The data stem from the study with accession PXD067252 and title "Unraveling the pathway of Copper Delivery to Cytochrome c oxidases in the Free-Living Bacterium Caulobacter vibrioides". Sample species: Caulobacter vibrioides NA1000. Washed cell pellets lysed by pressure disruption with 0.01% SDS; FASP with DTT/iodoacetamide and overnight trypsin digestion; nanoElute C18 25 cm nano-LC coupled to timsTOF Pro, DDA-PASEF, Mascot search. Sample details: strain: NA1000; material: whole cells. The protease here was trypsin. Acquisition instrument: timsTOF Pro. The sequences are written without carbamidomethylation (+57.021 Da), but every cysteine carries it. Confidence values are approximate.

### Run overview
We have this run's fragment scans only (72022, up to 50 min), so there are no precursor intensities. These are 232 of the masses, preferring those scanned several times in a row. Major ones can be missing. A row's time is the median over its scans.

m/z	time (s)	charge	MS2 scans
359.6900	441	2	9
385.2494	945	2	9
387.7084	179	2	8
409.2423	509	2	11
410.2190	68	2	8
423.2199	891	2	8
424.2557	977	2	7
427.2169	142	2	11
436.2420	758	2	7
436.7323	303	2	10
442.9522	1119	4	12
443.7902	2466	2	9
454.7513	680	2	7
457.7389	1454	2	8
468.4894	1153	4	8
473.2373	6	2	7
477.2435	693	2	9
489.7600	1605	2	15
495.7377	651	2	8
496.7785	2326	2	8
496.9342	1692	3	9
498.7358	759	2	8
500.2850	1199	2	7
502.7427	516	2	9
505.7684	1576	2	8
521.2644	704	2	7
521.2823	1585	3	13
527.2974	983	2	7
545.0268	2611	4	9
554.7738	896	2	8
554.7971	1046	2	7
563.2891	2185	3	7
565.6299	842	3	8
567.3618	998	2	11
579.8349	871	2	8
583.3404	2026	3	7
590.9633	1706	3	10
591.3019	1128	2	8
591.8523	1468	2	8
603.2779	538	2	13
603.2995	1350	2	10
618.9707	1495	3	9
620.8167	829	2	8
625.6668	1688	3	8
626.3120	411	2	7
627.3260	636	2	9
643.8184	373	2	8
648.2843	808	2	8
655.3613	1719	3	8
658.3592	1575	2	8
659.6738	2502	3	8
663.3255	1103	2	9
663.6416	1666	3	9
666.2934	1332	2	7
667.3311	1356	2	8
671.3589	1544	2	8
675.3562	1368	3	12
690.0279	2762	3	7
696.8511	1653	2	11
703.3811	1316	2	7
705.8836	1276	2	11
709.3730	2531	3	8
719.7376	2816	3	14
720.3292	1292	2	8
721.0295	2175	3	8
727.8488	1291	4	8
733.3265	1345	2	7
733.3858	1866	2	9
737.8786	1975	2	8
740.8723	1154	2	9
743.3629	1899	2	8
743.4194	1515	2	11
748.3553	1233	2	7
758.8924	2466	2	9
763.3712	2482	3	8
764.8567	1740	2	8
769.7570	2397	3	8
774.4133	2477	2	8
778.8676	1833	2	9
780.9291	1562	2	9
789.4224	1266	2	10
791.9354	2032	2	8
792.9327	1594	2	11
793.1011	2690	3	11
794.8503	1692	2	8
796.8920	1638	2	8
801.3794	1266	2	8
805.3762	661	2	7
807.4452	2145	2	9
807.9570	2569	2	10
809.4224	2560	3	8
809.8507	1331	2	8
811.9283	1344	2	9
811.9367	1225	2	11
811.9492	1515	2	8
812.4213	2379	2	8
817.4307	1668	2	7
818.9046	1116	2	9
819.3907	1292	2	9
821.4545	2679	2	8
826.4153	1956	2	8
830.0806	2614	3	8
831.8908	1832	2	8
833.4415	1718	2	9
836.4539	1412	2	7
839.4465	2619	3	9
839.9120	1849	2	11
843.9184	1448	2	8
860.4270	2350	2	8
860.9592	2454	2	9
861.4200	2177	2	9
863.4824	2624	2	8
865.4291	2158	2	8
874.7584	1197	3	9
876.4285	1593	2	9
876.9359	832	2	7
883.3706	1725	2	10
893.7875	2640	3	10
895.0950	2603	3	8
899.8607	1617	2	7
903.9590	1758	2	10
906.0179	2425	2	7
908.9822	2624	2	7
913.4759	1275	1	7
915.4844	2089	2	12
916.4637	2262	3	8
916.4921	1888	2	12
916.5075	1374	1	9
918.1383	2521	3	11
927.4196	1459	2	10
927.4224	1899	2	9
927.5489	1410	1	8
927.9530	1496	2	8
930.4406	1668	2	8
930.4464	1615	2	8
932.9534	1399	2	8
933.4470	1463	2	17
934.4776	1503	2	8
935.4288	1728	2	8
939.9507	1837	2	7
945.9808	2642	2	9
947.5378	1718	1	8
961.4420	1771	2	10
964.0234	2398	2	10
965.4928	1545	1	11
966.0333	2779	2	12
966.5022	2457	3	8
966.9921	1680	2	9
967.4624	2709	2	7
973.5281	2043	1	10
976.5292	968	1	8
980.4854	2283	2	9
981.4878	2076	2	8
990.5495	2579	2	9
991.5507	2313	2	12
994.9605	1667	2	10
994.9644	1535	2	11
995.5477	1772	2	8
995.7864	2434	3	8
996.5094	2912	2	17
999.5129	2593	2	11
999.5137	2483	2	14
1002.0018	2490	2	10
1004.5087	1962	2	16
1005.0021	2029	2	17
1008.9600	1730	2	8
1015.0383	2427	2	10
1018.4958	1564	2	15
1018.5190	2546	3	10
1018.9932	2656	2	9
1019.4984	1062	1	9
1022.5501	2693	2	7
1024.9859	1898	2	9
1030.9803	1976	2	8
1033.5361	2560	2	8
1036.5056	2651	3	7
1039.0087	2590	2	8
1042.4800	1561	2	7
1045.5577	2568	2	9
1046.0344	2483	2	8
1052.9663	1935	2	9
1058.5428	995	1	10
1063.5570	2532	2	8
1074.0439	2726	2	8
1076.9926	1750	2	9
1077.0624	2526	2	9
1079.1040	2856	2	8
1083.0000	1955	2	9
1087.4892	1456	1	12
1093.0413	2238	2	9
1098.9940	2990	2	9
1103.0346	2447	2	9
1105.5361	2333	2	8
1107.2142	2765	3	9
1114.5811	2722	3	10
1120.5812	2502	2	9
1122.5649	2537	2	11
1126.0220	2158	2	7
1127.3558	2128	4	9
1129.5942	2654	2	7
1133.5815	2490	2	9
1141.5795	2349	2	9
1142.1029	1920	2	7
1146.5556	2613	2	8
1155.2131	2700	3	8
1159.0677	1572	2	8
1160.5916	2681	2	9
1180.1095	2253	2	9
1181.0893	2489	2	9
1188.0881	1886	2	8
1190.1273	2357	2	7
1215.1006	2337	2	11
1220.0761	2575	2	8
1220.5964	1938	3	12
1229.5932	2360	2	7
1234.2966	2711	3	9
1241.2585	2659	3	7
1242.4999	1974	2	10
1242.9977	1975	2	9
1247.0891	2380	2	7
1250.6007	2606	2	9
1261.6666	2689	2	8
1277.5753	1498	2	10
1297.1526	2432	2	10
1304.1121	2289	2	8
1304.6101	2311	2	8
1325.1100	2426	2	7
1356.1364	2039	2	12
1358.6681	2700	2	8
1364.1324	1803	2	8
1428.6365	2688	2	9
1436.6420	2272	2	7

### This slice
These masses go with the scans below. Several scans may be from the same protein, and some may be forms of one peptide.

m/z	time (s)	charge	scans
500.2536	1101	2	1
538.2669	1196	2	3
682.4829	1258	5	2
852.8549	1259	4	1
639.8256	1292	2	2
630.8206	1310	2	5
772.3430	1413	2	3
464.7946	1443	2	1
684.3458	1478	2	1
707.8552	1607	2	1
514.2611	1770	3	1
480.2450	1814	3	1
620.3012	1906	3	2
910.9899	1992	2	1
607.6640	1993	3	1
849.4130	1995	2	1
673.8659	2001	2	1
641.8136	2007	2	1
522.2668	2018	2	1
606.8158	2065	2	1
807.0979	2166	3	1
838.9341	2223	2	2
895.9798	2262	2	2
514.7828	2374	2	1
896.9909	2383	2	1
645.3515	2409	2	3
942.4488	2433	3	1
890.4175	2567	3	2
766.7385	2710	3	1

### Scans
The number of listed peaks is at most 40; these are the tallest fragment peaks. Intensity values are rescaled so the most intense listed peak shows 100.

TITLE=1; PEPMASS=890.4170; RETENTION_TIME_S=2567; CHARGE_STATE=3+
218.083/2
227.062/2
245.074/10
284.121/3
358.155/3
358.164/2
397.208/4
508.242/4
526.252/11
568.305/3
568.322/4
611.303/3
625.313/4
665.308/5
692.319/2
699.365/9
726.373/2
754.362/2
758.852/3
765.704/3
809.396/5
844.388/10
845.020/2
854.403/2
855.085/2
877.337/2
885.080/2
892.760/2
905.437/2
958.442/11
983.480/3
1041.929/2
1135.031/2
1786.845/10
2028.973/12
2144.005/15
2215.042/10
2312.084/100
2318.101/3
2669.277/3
Candidate sequences:
1. EDLPADLEVTAWTDDGEIMGVQHK | highly likely
Protein: Anthranilate synthase component II/para-aminobenzoate synthase glutamine amidotransferase component II (CCNA_01974, A0A0H3C7W3)
Peaks accounted for:
mz,ion
2312.084,y21
2144.005,y19
2028.973,y18
526.252,b5
958.442,y17^2
2215.042,y20
844.388,y15^2
245.074,b2
1786.845,y16
699.365,y6
665.308,y12^2
397.208,internal DLPA
508.242,b5-18
568.322,y5
754.362,b7
726.373,a7
358.164,b3

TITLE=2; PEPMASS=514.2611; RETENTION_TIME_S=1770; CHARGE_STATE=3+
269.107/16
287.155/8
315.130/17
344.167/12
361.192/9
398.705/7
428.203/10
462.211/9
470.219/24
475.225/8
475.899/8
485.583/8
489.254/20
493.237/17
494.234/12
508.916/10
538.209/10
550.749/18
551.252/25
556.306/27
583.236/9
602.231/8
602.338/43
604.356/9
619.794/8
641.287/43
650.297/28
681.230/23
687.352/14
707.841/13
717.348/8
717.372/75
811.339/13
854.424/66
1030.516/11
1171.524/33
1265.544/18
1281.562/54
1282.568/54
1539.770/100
Candidate sequences:
1. KLQADMHDIQWR | almost certain
Protein: NTF2 superfamily protein (CCNA_03898, A0A0H3ICS7)
Peaks accounted for:
mz,ion
717.372,y5
854.424,y6
1282.568,y10-17
1281.562,y10-18
602.338,y4
641.287,y10-18^2
1171.524,y9
650.297,y10^2
556.306,b5
470.219,b8^2
489.254,y3
550.749,y8^2
493.237,y7^2
315.130,internal QAD
269.107,internal MH
687.352,b6
344.167,y2-17
494.234,internal HDIQ
361.192,y2

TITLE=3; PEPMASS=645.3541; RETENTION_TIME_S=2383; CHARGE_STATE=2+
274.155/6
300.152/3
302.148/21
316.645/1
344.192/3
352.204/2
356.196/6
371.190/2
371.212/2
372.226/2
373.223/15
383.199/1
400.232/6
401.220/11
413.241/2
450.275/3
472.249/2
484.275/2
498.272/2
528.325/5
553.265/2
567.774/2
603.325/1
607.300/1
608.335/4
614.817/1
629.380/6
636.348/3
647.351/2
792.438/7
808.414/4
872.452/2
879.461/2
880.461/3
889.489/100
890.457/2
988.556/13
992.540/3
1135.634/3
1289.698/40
Candidate sequences:
1. GPFVPYTKPQR | almost certain
Protein: Uncharacterized protein (CCNA_00895, A0A0H3C6K5)
Peaks accounted for:
mz,ion
889.489,y7
1289.698,precursor
302.148,b3
373.223,a4
988.556,y8
401.220,b4
792.438,y6
629.380,y5
400.232,y3
274.155,a3
528.325,y4
608.335,y10-17^2
1135.634,y9
636.348,precursor-18^2
498.272,b5
872.452,b8-18
383.199,y3-17

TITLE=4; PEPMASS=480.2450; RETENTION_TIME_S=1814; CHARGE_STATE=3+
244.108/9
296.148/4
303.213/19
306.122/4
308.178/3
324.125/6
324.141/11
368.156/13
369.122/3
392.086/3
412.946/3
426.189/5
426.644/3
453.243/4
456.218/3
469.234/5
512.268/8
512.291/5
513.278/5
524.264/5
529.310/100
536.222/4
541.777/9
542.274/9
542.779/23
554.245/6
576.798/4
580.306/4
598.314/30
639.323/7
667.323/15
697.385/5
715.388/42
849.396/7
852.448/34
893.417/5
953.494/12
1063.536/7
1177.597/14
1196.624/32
Candidate sequences:
1. GWIETHWPEKR | almost certain
Protein: Metal-dependent hydrolase (CCNA_00695, A0A0H3C7L1)
Peaks accounted for:
mz,ion
529.310,y4
715.388,y5
852.448,y6
598.314,y9^2
303.213,y2
368.156,internal ETH
953.494,y7
542.274,y8^2 M+1
244.108,b2
541.777,y8^2

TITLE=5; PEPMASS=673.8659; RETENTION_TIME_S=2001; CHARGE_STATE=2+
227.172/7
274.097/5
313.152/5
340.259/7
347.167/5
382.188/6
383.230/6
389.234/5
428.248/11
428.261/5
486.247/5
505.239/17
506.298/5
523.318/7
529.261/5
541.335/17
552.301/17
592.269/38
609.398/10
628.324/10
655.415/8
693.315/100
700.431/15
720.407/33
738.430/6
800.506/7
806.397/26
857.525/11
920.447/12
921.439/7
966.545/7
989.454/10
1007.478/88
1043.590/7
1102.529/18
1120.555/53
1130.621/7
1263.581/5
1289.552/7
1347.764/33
Candidate sequences:
1. ILISNITSSAGDR | almost certain
Protein: Endopygalactorunase (CCNA_00608, A0A0H3C448)
Peaks accounted for:
mz,ion
693.315,y7
1007.478,y10
1120.555,y11
592.269,y6
806.397,y8
1102.529,y11-18
505.239,y5
541.335,b5
920.447,y9
428.248,internal LISN
989.454,y10-18
227.172,b2
523.318,b5-18
340.259,b3
738.430,b7-17
347.167,y3
Apparently also in the isolation window: MIHFVPPHLEK [z=2] - b3 382.188, b4 529.261, b5 628.324, y6 720.407, y8 966.545

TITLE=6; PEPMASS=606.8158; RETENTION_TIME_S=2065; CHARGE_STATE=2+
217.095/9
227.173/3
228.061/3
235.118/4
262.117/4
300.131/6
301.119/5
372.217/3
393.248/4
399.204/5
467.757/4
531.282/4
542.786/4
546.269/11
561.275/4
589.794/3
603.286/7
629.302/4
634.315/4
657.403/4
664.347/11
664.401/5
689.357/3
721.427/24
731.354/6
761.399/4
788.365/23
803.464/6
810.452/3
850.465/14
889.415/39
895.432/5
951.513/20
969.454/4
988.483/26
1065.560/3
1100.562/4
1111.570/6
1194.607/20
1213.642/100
Candidate sequences:
1. FNTEGSALFVK | almost certain
Protein: Nucleotidyltransferase family protein (CCNA_01210, A0A0H3C7D9)
Peaks accounted for:
mz,ion
721.427,y7
951.513,y9
850.465,y8
664.401,y6
393.248,y3
467.757,y9-17^2
262.117,b2
1065.560,y10

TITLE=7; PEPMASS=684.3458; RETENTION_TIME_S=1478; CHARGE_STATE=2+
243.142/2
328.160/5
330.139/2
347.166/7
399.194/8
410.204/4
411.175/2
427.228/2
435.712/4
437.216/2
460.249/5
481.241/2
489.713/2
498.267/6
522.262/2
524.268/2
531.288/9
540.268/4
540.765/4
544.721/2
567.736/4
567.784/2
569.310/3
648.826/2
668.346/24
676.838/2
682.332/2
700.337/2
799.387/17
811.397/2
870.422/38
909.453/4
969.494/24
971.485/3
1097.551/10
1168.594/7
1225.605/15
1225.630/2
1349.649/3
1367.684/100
Candidate sequences:
1. AAGAQVAMHAIGDR | almost certain
Protein: Metal-dependent hydrolase (CCNA_00695, A0A0H3C7L1)
Peaks accounted for:
mz,ion
1367.684,precursor
870.422,y8
668.346,y6
969.494,y9
799.387,y7
1225.605,y12
1097.551,y10
531.288,y5
399.194,b5
1168.594,y11
347.166,y3
498.267,b6
328.160,internal AGAQ
460.249,y4
540.765,y10-17^2
410.204,b9-18^2
540.268,y10-18^2
435.712,y8^2
569.310,b7
481.241,b6-17
648.826,y13^2
330.139,y3-17
700.337,b8
682.332,b8-18

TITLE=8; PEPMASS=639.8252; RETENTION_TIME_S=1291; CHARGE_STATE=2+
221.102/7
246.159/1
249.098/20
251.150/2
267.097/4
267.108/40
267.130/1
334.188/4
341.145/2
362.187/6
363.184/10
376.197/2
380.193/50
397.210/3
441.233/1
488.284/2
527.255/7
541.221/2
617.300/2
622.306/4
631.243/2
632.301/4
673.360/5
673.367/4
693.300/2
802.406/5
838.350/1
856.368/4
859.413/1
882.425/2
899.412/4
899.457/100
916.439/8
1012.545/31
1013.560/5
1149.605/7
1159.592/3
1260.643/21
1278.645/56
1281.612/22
Candidate sequences:
1. EHLPENAEIAR | almost certain
Protein: Uncharacterized protein (CCNA_01929, A0A0H3C938)
Peaks accounted for:
mz,ion
899.457,y8
1278.645,precursor
380.193,b3
267.108,b2
1012.545,y9
249.098,b2-18
1149.605,y10
362.187,b3-18
802.406,y7
673.360,y6
251.150,internal HL
488.284,y4
341.145,internal PEN
882.425,y8-17
246.159,y2
441.233,y8-18^2

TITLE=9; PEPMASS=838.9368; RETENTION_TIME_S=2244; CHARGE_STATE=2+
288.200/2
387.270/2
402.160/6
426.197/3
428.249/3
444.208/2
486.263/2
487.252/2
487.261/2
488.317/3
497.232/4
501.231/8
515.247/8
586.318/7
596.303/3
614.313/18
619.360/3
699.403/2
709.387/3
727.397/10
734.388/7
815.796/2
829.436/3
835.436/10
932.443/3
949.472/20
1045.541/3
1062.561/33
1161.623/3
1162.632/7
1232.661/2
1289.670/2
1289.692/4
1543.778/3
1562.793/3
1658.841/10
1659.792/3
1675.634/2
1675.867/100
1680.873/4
Candidate sequences: unassigned
A peptide near this m/z would explain some peaks: IGESGAVLNTDMTVIR [z=2] - y3 387.270, b5 444.208, y4 488.317, b6 515.247, b7 614.313, y5 619.360, b8 727.397, y6 734.388, y7 835.436, y8 949.472, y9 1062.561, y10 1161.623, y11 1232.661, y12 1289.692, y15 1562.793

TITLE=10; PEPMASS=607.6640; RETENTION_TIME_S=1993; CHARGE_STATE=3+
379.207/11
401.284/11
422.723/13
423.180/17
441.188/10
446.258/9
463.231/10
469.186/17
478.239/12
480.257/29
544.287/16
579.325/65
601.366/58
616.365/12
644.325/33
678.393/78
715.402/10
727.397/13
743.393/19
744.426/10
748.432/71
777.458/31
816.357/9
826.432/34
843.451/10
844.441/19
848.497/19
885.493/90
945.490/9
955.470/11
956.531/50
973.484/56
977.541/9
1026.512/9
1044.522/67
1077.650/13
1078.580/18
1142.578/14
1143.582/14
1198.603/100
Candidate sequences:
1. HLHQAGVTEAVVVTGFR | almost certain
Protein: Nucleotidyltransferase family protein (CCNA_01210, A0A0H3C7D9)
Peaks accounted for:
mz,ion
678.393,y6
1044.522,b10
579.325,y5
973.484,b9
826.432,b8-18
644.325,b6
777.458,y7
480.257,y4
743.393,b7
844.441,b8
848.497,y8
1078.580,y10
1143.582,b11
422.723,b8^2
478.239,b9-18^2
379.207,y3
955.470,b9-18
715.402,a7
463.231,y4-17
977.541,y9
1026.512,b10-18
945.490,a9

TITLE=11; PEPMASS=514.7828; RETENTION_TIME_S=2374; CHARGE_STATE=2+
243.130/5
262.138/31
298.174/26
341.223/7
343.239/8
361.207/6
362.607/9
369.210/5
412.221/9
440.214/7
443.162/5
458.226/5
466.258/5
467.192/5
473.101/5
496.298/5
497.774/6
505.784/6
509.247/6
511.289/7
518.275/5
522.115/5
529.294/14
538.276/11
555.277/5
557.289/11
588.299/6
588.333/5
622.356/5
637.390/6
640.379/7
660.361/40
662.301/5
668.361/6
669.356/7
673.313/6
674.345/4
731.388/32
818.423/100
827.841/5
Candidate sequences:
1. PISAGELVDK | almost certain
Protein: Uncharacterized protein (CCNA_01929, A0A0H3C938)
Peaks accounted for:
mz,ion
818.423,y8
660.361,y6
731.388,y7
262.138,y2
298.174,b3
361.207,y3
505.784,precursor-18^2
668.361,b7
555.277,b6
369.210,b4
466.258,y9^2

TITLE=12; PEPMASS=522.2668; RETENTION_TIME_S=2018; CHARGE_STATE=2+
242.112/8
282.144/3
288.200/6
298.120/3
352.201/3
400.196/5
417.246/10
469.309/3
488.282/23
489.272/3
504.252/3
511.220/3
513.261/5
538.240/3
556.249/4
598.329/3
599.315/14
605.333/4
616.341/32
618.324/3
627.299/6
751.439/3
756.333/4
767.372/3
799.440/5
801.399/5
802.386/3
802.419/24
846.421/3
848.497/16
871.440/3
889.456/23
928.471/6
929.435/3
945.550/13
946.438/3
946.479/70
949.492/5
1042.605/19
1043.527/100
Candidate sequences:
1. PGSWQAELR | almost certain
Protein: Zinc ribbon domain protein (CCNA_02211, A0A0H3CA43)
Peaks accounted for:
mz,ion
1043.527,precursor
946.479,y8
616.341,y5
802.419,y6
488.282,y4
889.456,y7
599.315,y5-17
417.246,y3
242.112,b3
627.299,b6
928.471,y8-18
288.200,y2
513.261,precursor-18^2
756.333,b7
556.249,b5
871.440,y7-18
598.329,y5-18
929.435,y8-17
538.240,b5-18

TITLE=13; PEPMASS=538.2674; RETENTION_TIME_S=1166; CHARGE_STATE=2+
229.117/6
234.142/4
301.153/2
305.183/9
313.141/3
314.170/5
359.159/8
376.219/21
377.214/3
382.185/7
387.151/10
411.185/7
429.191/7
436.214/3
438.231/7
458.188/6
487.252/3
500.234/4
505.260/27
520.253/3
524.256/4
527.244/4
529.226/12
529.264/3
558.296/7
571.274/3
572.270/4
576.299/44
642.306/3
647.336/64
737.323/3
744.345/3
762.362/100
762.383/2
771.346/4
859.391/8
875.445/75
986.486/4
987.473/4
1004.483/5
Candidate sequences:
1. AELDAAEAASK | almost certain
Protein: Zinc ribbon domain protein (CCNA_02211, A0A0H3CA43)
Peaks accounted for:
mz,ion
762.362,y8
875.445,y9
647.336,y7
576.299,y6
505.260,y5
376.219,y4
387.151,internal DAAE
305.183,y3
558.296,y6-18
438.231,y9^2
429.191,b4
411.185,b4-18
229.117,internal LD
1004.483,y10
314.170,b3
500.234,b5
986.486,y10-18
234.142,y2
987.473,y10-17
771.346,b8
529.264,precursor-18^2
487.252,y5-18
744.345,y8-18
571.274,b6

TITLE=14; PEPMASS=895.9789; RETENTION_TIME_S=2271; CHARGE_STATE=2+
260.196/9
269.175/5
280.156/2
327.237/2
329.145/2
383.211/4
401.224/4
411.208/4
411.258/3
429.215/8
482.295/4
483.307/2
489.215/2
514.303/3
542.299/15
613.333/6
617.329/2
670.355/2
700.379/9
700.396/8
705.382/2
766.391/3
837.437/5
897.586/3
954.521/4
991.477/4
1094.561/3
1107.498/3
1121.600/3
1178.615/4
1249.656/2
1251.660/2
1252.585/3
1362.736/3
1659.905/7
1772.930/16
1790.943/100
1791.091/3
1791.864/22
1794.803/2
Candidate sequences:
1. MPSIIAGLNGHPVEDIK | almost certain
Protein: Endopygalactorunase (CCNA_00608, A0A0H3C448)
Peaks accounted for:
mz,ion
1790.943,precursor
542.299,b5
260.196,y2
429.215,b4
700.396,y6
1659.905,y16
613.333,b6
837.437,y7
482.295,internal PSIIA
401.224,a4
954.521,b10
991.477,y9-17
411.208,b4-18
1178.615,y11
411.258,internal PSII
1121.600,y10
766.391,b15^2
514.303,a5
1362.736,y13
670.355,b7
1249.656,y12

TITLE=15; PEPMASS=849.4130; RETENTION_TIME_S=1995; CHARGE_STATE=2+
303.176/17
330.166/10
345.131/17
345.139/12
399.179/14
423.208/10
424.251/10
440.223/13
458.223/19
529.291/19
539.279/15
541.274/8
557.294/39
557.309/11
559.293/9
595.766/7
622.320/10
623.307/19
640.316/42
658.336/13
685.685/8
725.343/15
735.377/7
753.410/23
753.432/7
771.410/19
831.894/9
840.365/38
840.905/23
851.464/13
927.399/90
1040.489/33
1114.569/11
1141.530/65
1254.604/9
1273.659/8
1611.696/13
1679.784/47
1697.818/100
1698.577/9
Candidate sequences:
1. VTENLTISDCYVAGR | almost certain
Protein: Endopygalactorunase (CCNA_00608, A0A0H3C448)
Peaks accounted for:
mz,ion
1697.818,precursor
927.399,y8
1141.530,y10
557.294,b5
840.365,y7
1040.489,y9
753.410,b7-18
840.905,precursor-17^2
458.223,internal TENL
771.410,b7
303.176,y3
725.343,y6
539.279,b5-18
658.336,b6
345.139,internal TEN
330.166,b3
1254.604,y11

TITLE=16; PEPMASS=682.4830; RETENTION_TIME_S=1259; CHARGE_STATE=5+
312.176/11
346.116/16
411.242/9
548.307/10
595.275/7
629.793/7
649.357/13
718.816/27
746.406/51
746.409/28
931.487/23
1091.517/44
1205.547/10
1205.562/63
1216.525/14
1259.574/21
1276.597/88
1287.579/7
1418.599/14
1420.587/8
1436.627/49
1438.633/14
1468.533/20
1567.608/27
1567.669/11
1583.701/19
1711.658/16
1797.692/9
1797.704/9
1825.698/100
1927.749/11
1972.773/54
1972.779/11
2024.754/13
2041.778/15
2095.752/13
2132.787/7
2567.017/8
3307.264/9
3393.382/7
Candidate sequences:
1. AGAAHDGTCSDCGHAVSGNFCANCGQPTHVHR | highly likely
Protein: Zinc ribbon domain protein (CCNA_02211, A0A0H3CA43)
Peaks accounted for:
mz,ion
1825.698,b19
1276.597,y11
1205.562,y10
1972.773,b20
746.406,y6
1436.627,y12
1091.517,y9
718.816,y12^2
1567.608,b16
931.487,y8
1259.574,y11-17
1468.533,b15
1583.701,y13
346.116,internal CAN
1711.658,b18
649.357,y5
312.176,y2
548.307,y4
1797.704,a19
411.242,y3
629.793,y11-18^2
2132.787,b21

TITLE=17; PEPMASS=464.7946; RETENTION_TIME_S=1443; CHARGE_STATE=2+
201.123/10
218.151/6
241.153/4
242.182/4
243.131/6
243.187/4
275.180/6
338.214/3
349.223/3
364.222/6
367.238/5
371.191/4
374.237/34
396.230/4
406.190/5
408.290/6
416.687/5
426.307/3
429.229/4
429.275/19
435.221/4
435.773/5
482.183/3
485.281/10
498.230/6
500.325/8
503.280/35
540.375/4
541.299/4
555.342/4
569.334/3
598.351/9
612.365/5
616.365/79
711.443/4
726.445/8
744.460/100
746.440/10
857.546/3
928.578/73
Candidate sequences:
1. ALKLEVGAK | almost certain
Protein: dITP/XTP pyrophosphatase (CCNA_00145, A0A0H3C2V8)
Peaks accounted for:
mz,ion
744.460,y7
616.365,y6
928.578,precursor
503.280,y5
374.237,y4
429.275,y8^2
485.281,y5-18
201.123,y2-17
598.351,y6-18
726.445,y7-18
218.151,y2
408.290,b4-18
243.131,internal LE
364.222,y7-17^2
711.443,b7
555.342,b5
857.546,y8
426.307,b4

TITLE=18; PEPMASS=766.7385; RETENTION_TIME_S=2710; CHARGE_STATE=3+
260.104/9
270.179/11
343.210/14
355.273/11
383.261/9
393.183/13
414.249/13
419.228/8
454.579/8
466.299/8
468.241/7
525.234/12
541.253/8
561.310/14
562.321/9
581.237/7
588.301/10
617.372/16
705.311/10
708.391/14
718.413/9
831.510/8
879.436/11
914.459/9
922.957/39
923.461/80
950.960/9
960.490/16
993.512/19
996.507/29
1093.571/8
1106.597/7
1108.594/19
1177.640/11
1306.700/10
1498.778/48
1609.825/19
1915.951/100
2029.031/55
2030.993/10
Candidate sequences:
1. LGVIASMQPSHAIGDLFFAPAR | almost certain
Protein: Metal-dependent hydrolase (CCNA_00695, A0A0H3C7L1)
Peaks accounted for:
mz,ion
1915.951,y18
923.461,y17^2 M+1
2029.031,y19
1498.778,y14
922.957,y17^2
993.512,y9
1609.825,y15-17
343.210,y3
561.310,y5
708.391,y6
414.249,y4
270.179,b3
1177.640,y11
879.436,y16^2
588.301,b12-17^2
260.104,internal MQ
914.459,y17-17^2
383.261,b4
1106.597,y10

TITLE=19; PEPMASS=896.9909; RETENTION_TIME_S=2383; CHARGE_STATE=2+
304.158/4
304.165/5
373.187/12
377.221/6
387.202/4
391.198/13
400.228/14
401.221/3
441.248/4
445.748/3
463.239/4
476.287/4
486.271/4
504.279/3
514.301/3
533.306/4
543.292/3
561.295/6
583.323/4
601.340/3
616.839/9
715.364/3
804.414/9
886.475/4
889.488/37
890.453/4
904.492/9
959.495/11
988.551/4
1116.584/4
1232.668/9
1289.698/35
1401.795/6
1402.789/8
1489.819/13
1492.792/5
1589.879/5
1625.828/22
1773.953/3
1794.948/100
Against scan 3, this peptide measures about 503.27 Da heavier. Shared peaks include scan 3's y3, y7 and y8. Moved by the same mass: scan 3's b4 to 904.492 (b9 here).
Candidate sequences:
1. GFVSLGPFVPYTKPQR | highly likely
Protein: Uncharacterized protein (CCNA_00895, A0A0H3C6K5)
Peaks accounted for:
mz,ion
889.488,y7
1289.698,y11
400.228,y3
391.198,b4
1489.819,y13
373.187,b4-18
616.839,y10^2
904.492,b9
1232.668,y10
1402.789,y12
561.295,b6
304.165,b3
476.287,a5
486.271,b5-18
533.306,a6
988.551,y8
441.248,internal PFVP
886.475,b9-18
504.279,b5
543.292,b6-18
401.221,internal GPFV

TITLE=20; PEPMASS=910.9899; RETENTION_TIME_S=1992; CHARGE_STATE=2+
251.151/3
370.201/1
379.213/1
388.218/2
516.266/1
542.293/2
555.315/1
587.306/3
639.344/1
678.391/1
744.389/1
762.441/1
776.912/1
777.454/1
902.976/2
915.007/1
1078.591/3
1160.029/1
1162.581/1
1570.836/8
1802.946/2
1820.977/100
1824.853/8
The same neutral mass as scan 10, at another charge and at about the same time. Shared peaks include scan 10's y3, y6, y7 and y10.
Candidate sequences:
1. HLHQAGVTEAVVVTGFR | highly likely
Protein: Nucleotidyltransferase family protein (CCNA_01210, A0A0H3C7D9)
Peaks accounted for:
mz,ion
1820.977,precursor
1570.836,y15
251.151,b2
587.306,b5
1078.591,y10
777.454,y7
370.201,b3-18
516.266,b4
678.391,y6
776.912,y15-18^2
379.213,y3

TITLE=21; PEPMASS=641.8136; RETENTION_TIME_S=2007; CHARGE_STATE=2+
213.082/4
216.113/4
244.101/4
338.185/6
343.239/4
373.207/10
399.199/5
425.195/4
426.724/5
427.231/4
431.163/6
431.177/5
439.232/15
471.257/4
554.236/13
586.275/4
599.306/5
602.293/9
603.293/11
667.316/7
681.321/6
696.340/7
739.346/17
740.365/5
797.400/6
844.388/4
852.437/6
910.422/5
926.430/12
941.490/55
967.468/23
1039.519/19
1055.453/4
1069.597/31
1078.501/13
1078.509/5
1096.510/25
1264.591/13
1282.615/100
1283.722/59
Against scan 4, the neutral mass is about 156.10 Da lighter. Shifted by that mass: that scan's y4 to 373.207 (y3 here), y6 to 696.340 (y5 here), y7 to 797.400 (y6 here).
Candidate sequences:
1. GWIETHWPEK | highly likely
Protein: Metal-dependent hydrolase (CCNA_00695, A0A0H3C7L1)
Peaks accounted for:
mz,ion
1282.615,precursor
1039.519,y8
926.430,y7
373.207,y3
696.340,y5
797.400,y6
399.199,y6^2
910.422,b7
216.113,a2

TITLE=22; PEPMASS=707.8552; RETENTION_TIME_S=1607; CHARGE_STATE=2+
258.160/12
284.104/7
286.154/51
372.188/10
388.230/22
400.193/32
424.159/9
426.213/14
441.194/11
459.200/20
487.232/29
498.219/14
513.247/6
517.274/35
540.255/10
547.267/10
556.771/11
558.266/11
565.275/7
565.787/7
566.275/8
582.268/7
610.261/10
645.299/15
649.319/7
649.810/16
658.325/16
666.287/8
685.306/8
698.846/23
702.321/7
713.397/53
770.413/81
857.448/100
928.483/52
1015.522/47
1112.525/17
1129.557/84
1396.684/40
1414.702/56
Candidate sequences:
1. VWNSASGPVENVR | almost certain
Protein: Alkaline phosphatase (CCNA_01636, A0A0H3C7W8)
Peaks accounted for:
mz,ion
857.448,y8
1129.557,y11
770.413,y7
1414.702,precursor
713.397,y6
928.483,y9
286.154,b2
1015.522,y10
517.274,y4
400.193,b3
487.232,b4
698.846,precursor-18^2
388.230,y3
459.200,internal WNSA
1112.525,y11-17
649.810,y12-17^2
658.325,y12^2
645.299,b6
258.160,a2
556.771,y11-17^2
558.266,b5
540.255,b5-18
702.321,b7
565.275,y11^2
649.319,y12-18^2

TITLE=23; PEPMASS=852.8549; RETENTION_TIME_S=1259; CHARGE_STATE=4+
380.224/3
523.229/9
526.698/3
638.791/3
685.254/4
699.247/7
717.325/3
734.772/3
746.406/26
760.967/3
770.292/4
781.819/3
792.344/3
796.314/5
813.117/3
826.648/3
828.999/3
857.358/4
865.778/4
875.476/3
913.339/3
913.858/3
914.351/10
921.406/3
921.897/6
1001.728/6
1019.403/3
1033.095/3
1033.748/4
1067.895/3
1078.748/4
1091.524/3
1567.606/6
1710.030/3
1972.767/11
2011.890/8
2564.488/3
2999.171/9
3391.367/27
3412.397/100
The same neutral mass as scan 16, in a different charge state and at about the same time. Recurring here: scan 16's b16, b20, y6 and y9.
Candidate sequences:
1. AGAAHDGTCSDCGHAVSGNFCANCGQPTHVHR | highly likely
Protein: Zinc ribbon domain protein (CCNA_02211, A0A0H3CA43)
Peaks accounted for:
mz,ion
746.406,y6
1972.767,b20
523.229,b6
2011.890,y18
699.247,b14^2
1567.606,b16
1078.748,b31^3
1033.095,b30^3
792.344,y13^2
1091.524,y9
734.772,b15^2
638.791,y11^2
826.648,b24^3
913.339,b19^2
921.406,y16^2

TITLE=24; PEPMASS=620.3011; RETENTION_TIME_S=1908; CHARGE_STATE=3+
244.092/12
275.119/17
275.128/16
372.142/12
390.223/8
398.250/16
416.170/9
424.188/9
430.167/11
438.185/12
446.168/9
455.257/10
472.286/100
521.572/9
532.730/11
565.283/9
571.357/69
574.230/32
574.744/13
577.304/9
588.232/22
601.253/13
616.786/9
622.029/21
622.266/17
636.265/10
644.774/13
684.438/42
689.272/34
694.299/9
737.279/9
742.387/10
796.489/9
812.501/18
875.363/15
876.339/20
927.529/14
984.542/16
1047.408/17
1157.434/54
Candidate sequences:
1. HHDGAGNWGDQIVPTVR | almost certain
Protein: Uncharacterized protein (CCNA_01842, A0A0H3CAF8)
Peaks accounted for:
mz,ion
472.286,y4
571.357,y5
1157.434,b11-18
684.438,y6
689.272,b7
588.232,b11^2
812.501,y7
1047.408,b10
984.542,y9
275.128,b2
875.363,b8
927.529,y8
644.774,b12^2
438.185,b8^2
372.142,b3-18
244.092,internal DQ
636.265,b12-17^2
455.257,y4-17
577.304,y10-17^2
694.299,b13^2

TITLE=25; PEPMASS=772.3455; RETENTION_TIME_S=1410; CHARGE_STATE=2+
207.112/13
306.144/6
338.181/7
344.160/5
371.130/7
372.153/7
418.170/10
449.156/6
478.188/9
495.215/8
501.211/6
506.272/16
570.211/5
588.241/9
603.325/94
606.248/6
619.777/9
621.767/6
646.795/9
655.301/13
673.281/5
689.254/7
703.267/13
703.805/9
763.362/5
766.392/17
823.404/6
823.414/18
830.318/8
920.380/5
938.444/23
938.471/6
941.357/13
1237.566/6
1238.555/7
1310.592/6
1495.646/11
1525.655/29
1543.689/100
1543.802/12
Candidate sequences: none found
A peptide near this m/z would explain some peaks: YAAGDQNGYPPAYR [z=2] - b3 306.144, y2 338.181, y4 506.272, y5 603.325, b6 606.248, y6 766.392, y7 823.414, y11 1237.566

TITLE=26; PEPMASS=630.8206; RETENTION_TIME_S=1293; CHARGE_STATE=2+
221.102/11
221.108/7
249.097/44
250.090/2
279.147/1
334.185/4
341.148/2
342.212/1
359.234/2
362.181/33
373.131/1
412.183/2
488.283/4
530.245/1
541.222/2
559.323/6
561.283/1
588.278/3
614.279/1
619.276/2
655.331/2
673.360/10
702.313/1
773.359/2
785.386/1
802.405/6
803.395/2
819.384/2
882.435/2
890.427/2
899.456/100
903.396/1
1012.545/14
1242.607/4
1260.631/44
Relative to scan 8, this peptide measures about 18.01 Da lighter. Recurring here: scan 8's y4, y6, y7, y8 and y9. Moved by the same mass: that scan's b2 to 249.097, b3 to 362.181.
Candidate sequences:
1. (pyro)-EHLPENAEIAR | more likely than not
Protein: Uncharacterized protein (CCNA_01929, A0A0H3C938), if the peptide is right
Peaks accounted for:
mz,ion
899.456,y8
249.097,b2
1260.631,precursor
362.181,b3
1012.545,y9
221.102,a2
673.360,y6
559.323,y5
802.405,y7
488.283,y4
334.185,a3
588.278,b5
773.359,b7
341.148,internal PEN
882.435,y8-17
359.234,y3
541.222,internal PENAE
412.183,internal PENA
785.386,y7-17
342.212,y3-17
702.313,b6

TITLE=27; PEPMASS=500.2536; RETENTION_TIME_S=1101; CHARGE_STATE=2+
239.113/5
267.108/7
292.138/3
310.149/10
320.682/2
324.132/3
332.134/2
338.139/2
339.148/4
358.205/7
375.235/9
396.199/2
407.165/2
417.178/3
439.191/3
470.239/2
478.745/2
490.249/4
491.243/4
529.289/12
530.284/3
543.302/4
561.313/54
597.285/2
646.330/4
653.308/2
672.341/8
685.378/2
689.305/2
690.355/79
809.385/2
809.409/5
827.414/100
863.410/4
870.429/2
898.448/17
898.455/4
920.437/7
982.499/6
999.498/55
Candidate sequences:
1. TAHEWTVR | almost certain
Protein: Major facilitator superfamily (MFS) profile domain-containing protein (CCNA_02742, A0A0H3CD00)
Peaks accounted for:
mz,ion
827.414,y6
690.355,y5
999.498,precursor
561.313,y4
310.149,b3
375.235,y3
672.341,y5-18
358.205,y3-17
267.108,internal HE
239.113,internal HE-28
809.409,y6-18
491.243,precursor-18^2
543.302,y4-18
898.455,y7
292.138,b3-18
439.191,b4
417.178,internal EWT

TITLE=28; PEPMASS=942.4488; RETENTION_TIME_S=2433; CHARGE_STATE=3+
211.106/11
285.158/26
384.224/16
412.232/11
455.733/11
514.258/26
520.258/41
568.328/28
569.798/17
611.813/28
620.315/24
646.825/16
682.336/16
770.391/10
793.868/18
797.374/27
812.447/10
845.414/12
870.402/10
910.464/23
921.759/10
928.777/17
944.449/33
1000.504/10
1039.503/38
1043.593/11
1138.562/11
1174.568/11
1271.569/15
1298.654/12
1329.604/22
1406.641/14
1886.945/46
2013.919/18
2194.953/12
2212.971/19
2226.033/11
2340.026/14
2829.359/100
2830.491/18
Against scan 1, the neutral mass is about 156.10 Da heavier. Shared peaks include that scan's y5. Shifted by that mass: scan 1's b3 to 514.258 (b4 here), b7 to 910.464 (b8 here).
Candidate sequences:
1. REDLPADLEVTAWTDDGEIMGVQHK | highly likely
Protein: Anthranilate synthase component II/para-aminobenzoate synthase glutamine amidotransferase component II (CCNA_01974, A0A0H3C7W3)
Peaks accounted for:
mz,ion
520.258,b9^2
1039.503,b9
568.328,y5
611.813,b11-17^2
797.374,b7
285.158,internal GVQ
514.258,b4
620.315,b11^2
910.464,b8
1329.604,y12
793.868,y14^2
2013.919,b18
569.798,b10^2
646.825,b12-18^2
682.336,y6-17
1271.569,b23^2
455.733,b8^2
1138.562,b10
412.232,y3
812.447,y7

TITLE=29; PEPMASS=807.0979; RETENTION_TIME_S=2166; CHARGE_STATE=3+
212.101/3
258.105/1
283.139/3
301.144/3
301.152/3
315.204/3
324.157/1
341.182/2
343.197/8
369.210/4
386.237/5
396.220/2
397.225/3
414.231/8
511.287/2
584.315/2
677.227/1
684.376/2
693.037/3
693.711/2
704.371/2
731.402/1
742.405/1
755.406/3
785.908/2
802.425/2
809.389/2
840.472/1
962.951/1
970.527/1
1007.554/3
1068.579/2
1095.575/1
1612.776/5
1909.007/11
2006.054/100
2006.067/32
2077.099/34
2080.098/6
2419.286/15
Candidate sequences:
1. GTAIAPPELGHAVHVEVGGLQPNR | highly likely
Protein: Alkaline phosphatase (CCNA_01636, A0A0H3C7W8)
Peaks accounted for:
mz,ion
2006.054,y19
2077.099,y20
2419.286,precursor
1909.007,y18
414.231,b5
343.197,b4
386.237,a5
212.101,b3-18
315.204,a4
396.220,b5-18
684.376,y6
511.287,b6
1068.579,y10
1095.575,y21^2
840.472,y8
324.157,internal PPE

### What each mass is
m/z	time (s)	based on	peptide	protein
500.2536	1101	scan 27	TAHEWTVR	Major facilitator superfamily (MFS) profile domain-containing protein (A0A0H3CD00)
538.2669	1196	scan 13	AELDAAEAASK	Zinc ribbon domain protein (A0A0H3CA43)
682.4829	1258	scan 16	AGAAHDGTCSDCGHAVSGNFCANCGQPTHVHR	Zinc ribbon domain protein (A0A0H3CA43)
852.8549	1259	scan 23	AGAAHDGTCSDCGHAVSGNFCANCGQPTHVHR	Zinc ribbon domain protein (A0A0H3CA43)
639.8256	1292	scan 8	EHLPENAEIAR	Uncharacterized protein (A0A0H3C938)
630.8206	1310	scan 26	(pyro)-EHLPENAEIAR (uncertain)	Uncharacterized protein (A0A0H3C938), if the peptide is right
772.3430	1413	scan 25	unknown	-
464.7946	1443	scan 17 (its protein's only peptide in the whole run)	ALKLEVGAK	dITP/XTP pyrophosphatase (A0A0H3C2V8) (rests on one peptide)
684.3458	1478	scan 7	AAGAQVAMHAIGDR	Metal-dependent hydrolase (A0A0H3C7L1)
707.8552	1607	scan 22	VWNSASGPVENVR	Alkaline phosphatase (A0A0H3C7W8)
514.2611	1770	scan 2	KLQADMHDIQWR	NTF2 superfamily protein (A0A0H3ICS7)
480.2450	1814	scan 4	GWIETHWPEKR	Metal-dependent hydrolase (A0A0H3C7L1)
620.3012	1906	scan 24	HHDGAGNWGDQIVPTVR	Uncharacterized protein (A0A0H3CAF8)
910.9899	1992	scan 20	HLHQAGVTEAVVVTGFR	Nucleotidyltransferase family protein (A0A0H3C7D9)
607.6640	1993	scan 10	HLHQAGVTEAVVVTGFR	Nucleotidyltransferase family protein (A0A0H3C7D9)
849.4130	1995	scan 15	VTENLTISDCYVAGR	Endopygalactorunase (A0A0H3C448)
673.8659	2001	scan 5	ILISNITSSAGDR	Endopygalactorunase (A0A0H3C448)
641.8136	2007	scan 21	GWIETHWPEK	Metal-dependent hydrolase (A0A0H3C7L1)
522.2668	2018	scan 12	PGSWQAELR	Zinc ribbon domain protein (A0A0H3CA43)
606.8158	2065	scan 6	FNTEGSALFVK	Nucleotidyltransferase family protein (A0A0H3C7D9)
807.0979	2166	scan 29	GTAIAPPELGHAVHVEVGGLQPNR	Alkaline phosphatase (A0A0H3C7W8)
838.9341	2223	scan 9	unknown	-
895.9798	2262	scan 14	MPSIIAGLNGHPVEDIK	Endopygalactorunase (A0A0H3C448)
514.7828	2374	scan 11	PISAGELVDK	Uncharacterized protein (A0A0H3C938)
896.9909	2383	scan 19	GFVSLGPFVPYTKPQR	Uncharacterized protein (A0A0H3C6K5)
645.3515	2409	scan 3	GPFVPYTKPQR	Uncharacterized protein (A0A0H3C6K5)
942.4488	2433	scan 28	REDLPADLEVTAWTDDGEIMGVQHK	Anthranilate synthase component II/para-aminobenzoate synthase glutamine amidotransferase component II (A0A0H3C7W3)
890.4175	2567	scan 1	EDLPADLEVTAWTDDGEIMGVQHK	Anthranilate synthase component II/para-aminobenzoate synthase glutamine amidotransferase component II (A0A0H3C7W3)
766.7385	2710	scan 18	LGVIASMQPSHAIGDLFFAPAR	Metal-dependent hydrolase (A0A0H3C7L1)

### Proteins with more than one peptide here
- Scans 1 and 28: 2 peptides of Anthranilate synthase component II/para-aminobenzoate synthase glutamine amidotransferase component II (CCNA_01974, A0A0H3C7W3). These scans cover residues 134-158 of its 198 residues.
- Scans 3 and 19: 2 peptides of Uncharacterized protein (CCNA_00895, A0A0H3C6K5). These scans cover residues 116-131 of its 131 residues.
- Scans 4, 7, 18 and 21: 4 peptides of Metal-dependent hydrolase (CCNA_00695, A0A0H3C7L1). These scans cover residues 129-139, 340-353 and 394-415 of its 544 residues.
- Scans 5, 14 and 15: 3 peptides of Endopygalactorunase (CCNA_00608, A0A0H3C448). These scans cover residues 264-278 and 379-408 of its 527 residues.
- Scans 6, 10 and 20: 2 peptides of Nucleotidyltransferase family protein (CCNA_01210, A0A0H3C7D9). These scans cover residues 43-59 and 176-186 of its 253 residues.
- Scans 8 and 11: 2 peptides of Uncharacterized protein (CCNA_01929, A0A0H3C938). These scans cover residues 6-15 and 48-58 of its 134 residues. Scan 26 may belong here too.
- Scans 12, 13, 16 and 23: 3 peptides of Zinc ribbon domain protein (CCNA_02211, A0A0H3CA43). These scans cover residues 27-58, 159-169 and 216-224 of its 380 residues.
- Scans 22 and 29: 2 peptides of Alkaline phosphatase (CCNA_01636, A0A0H3C7W8). These scans cover residues 101-124 and 199-211 of its 528 residues.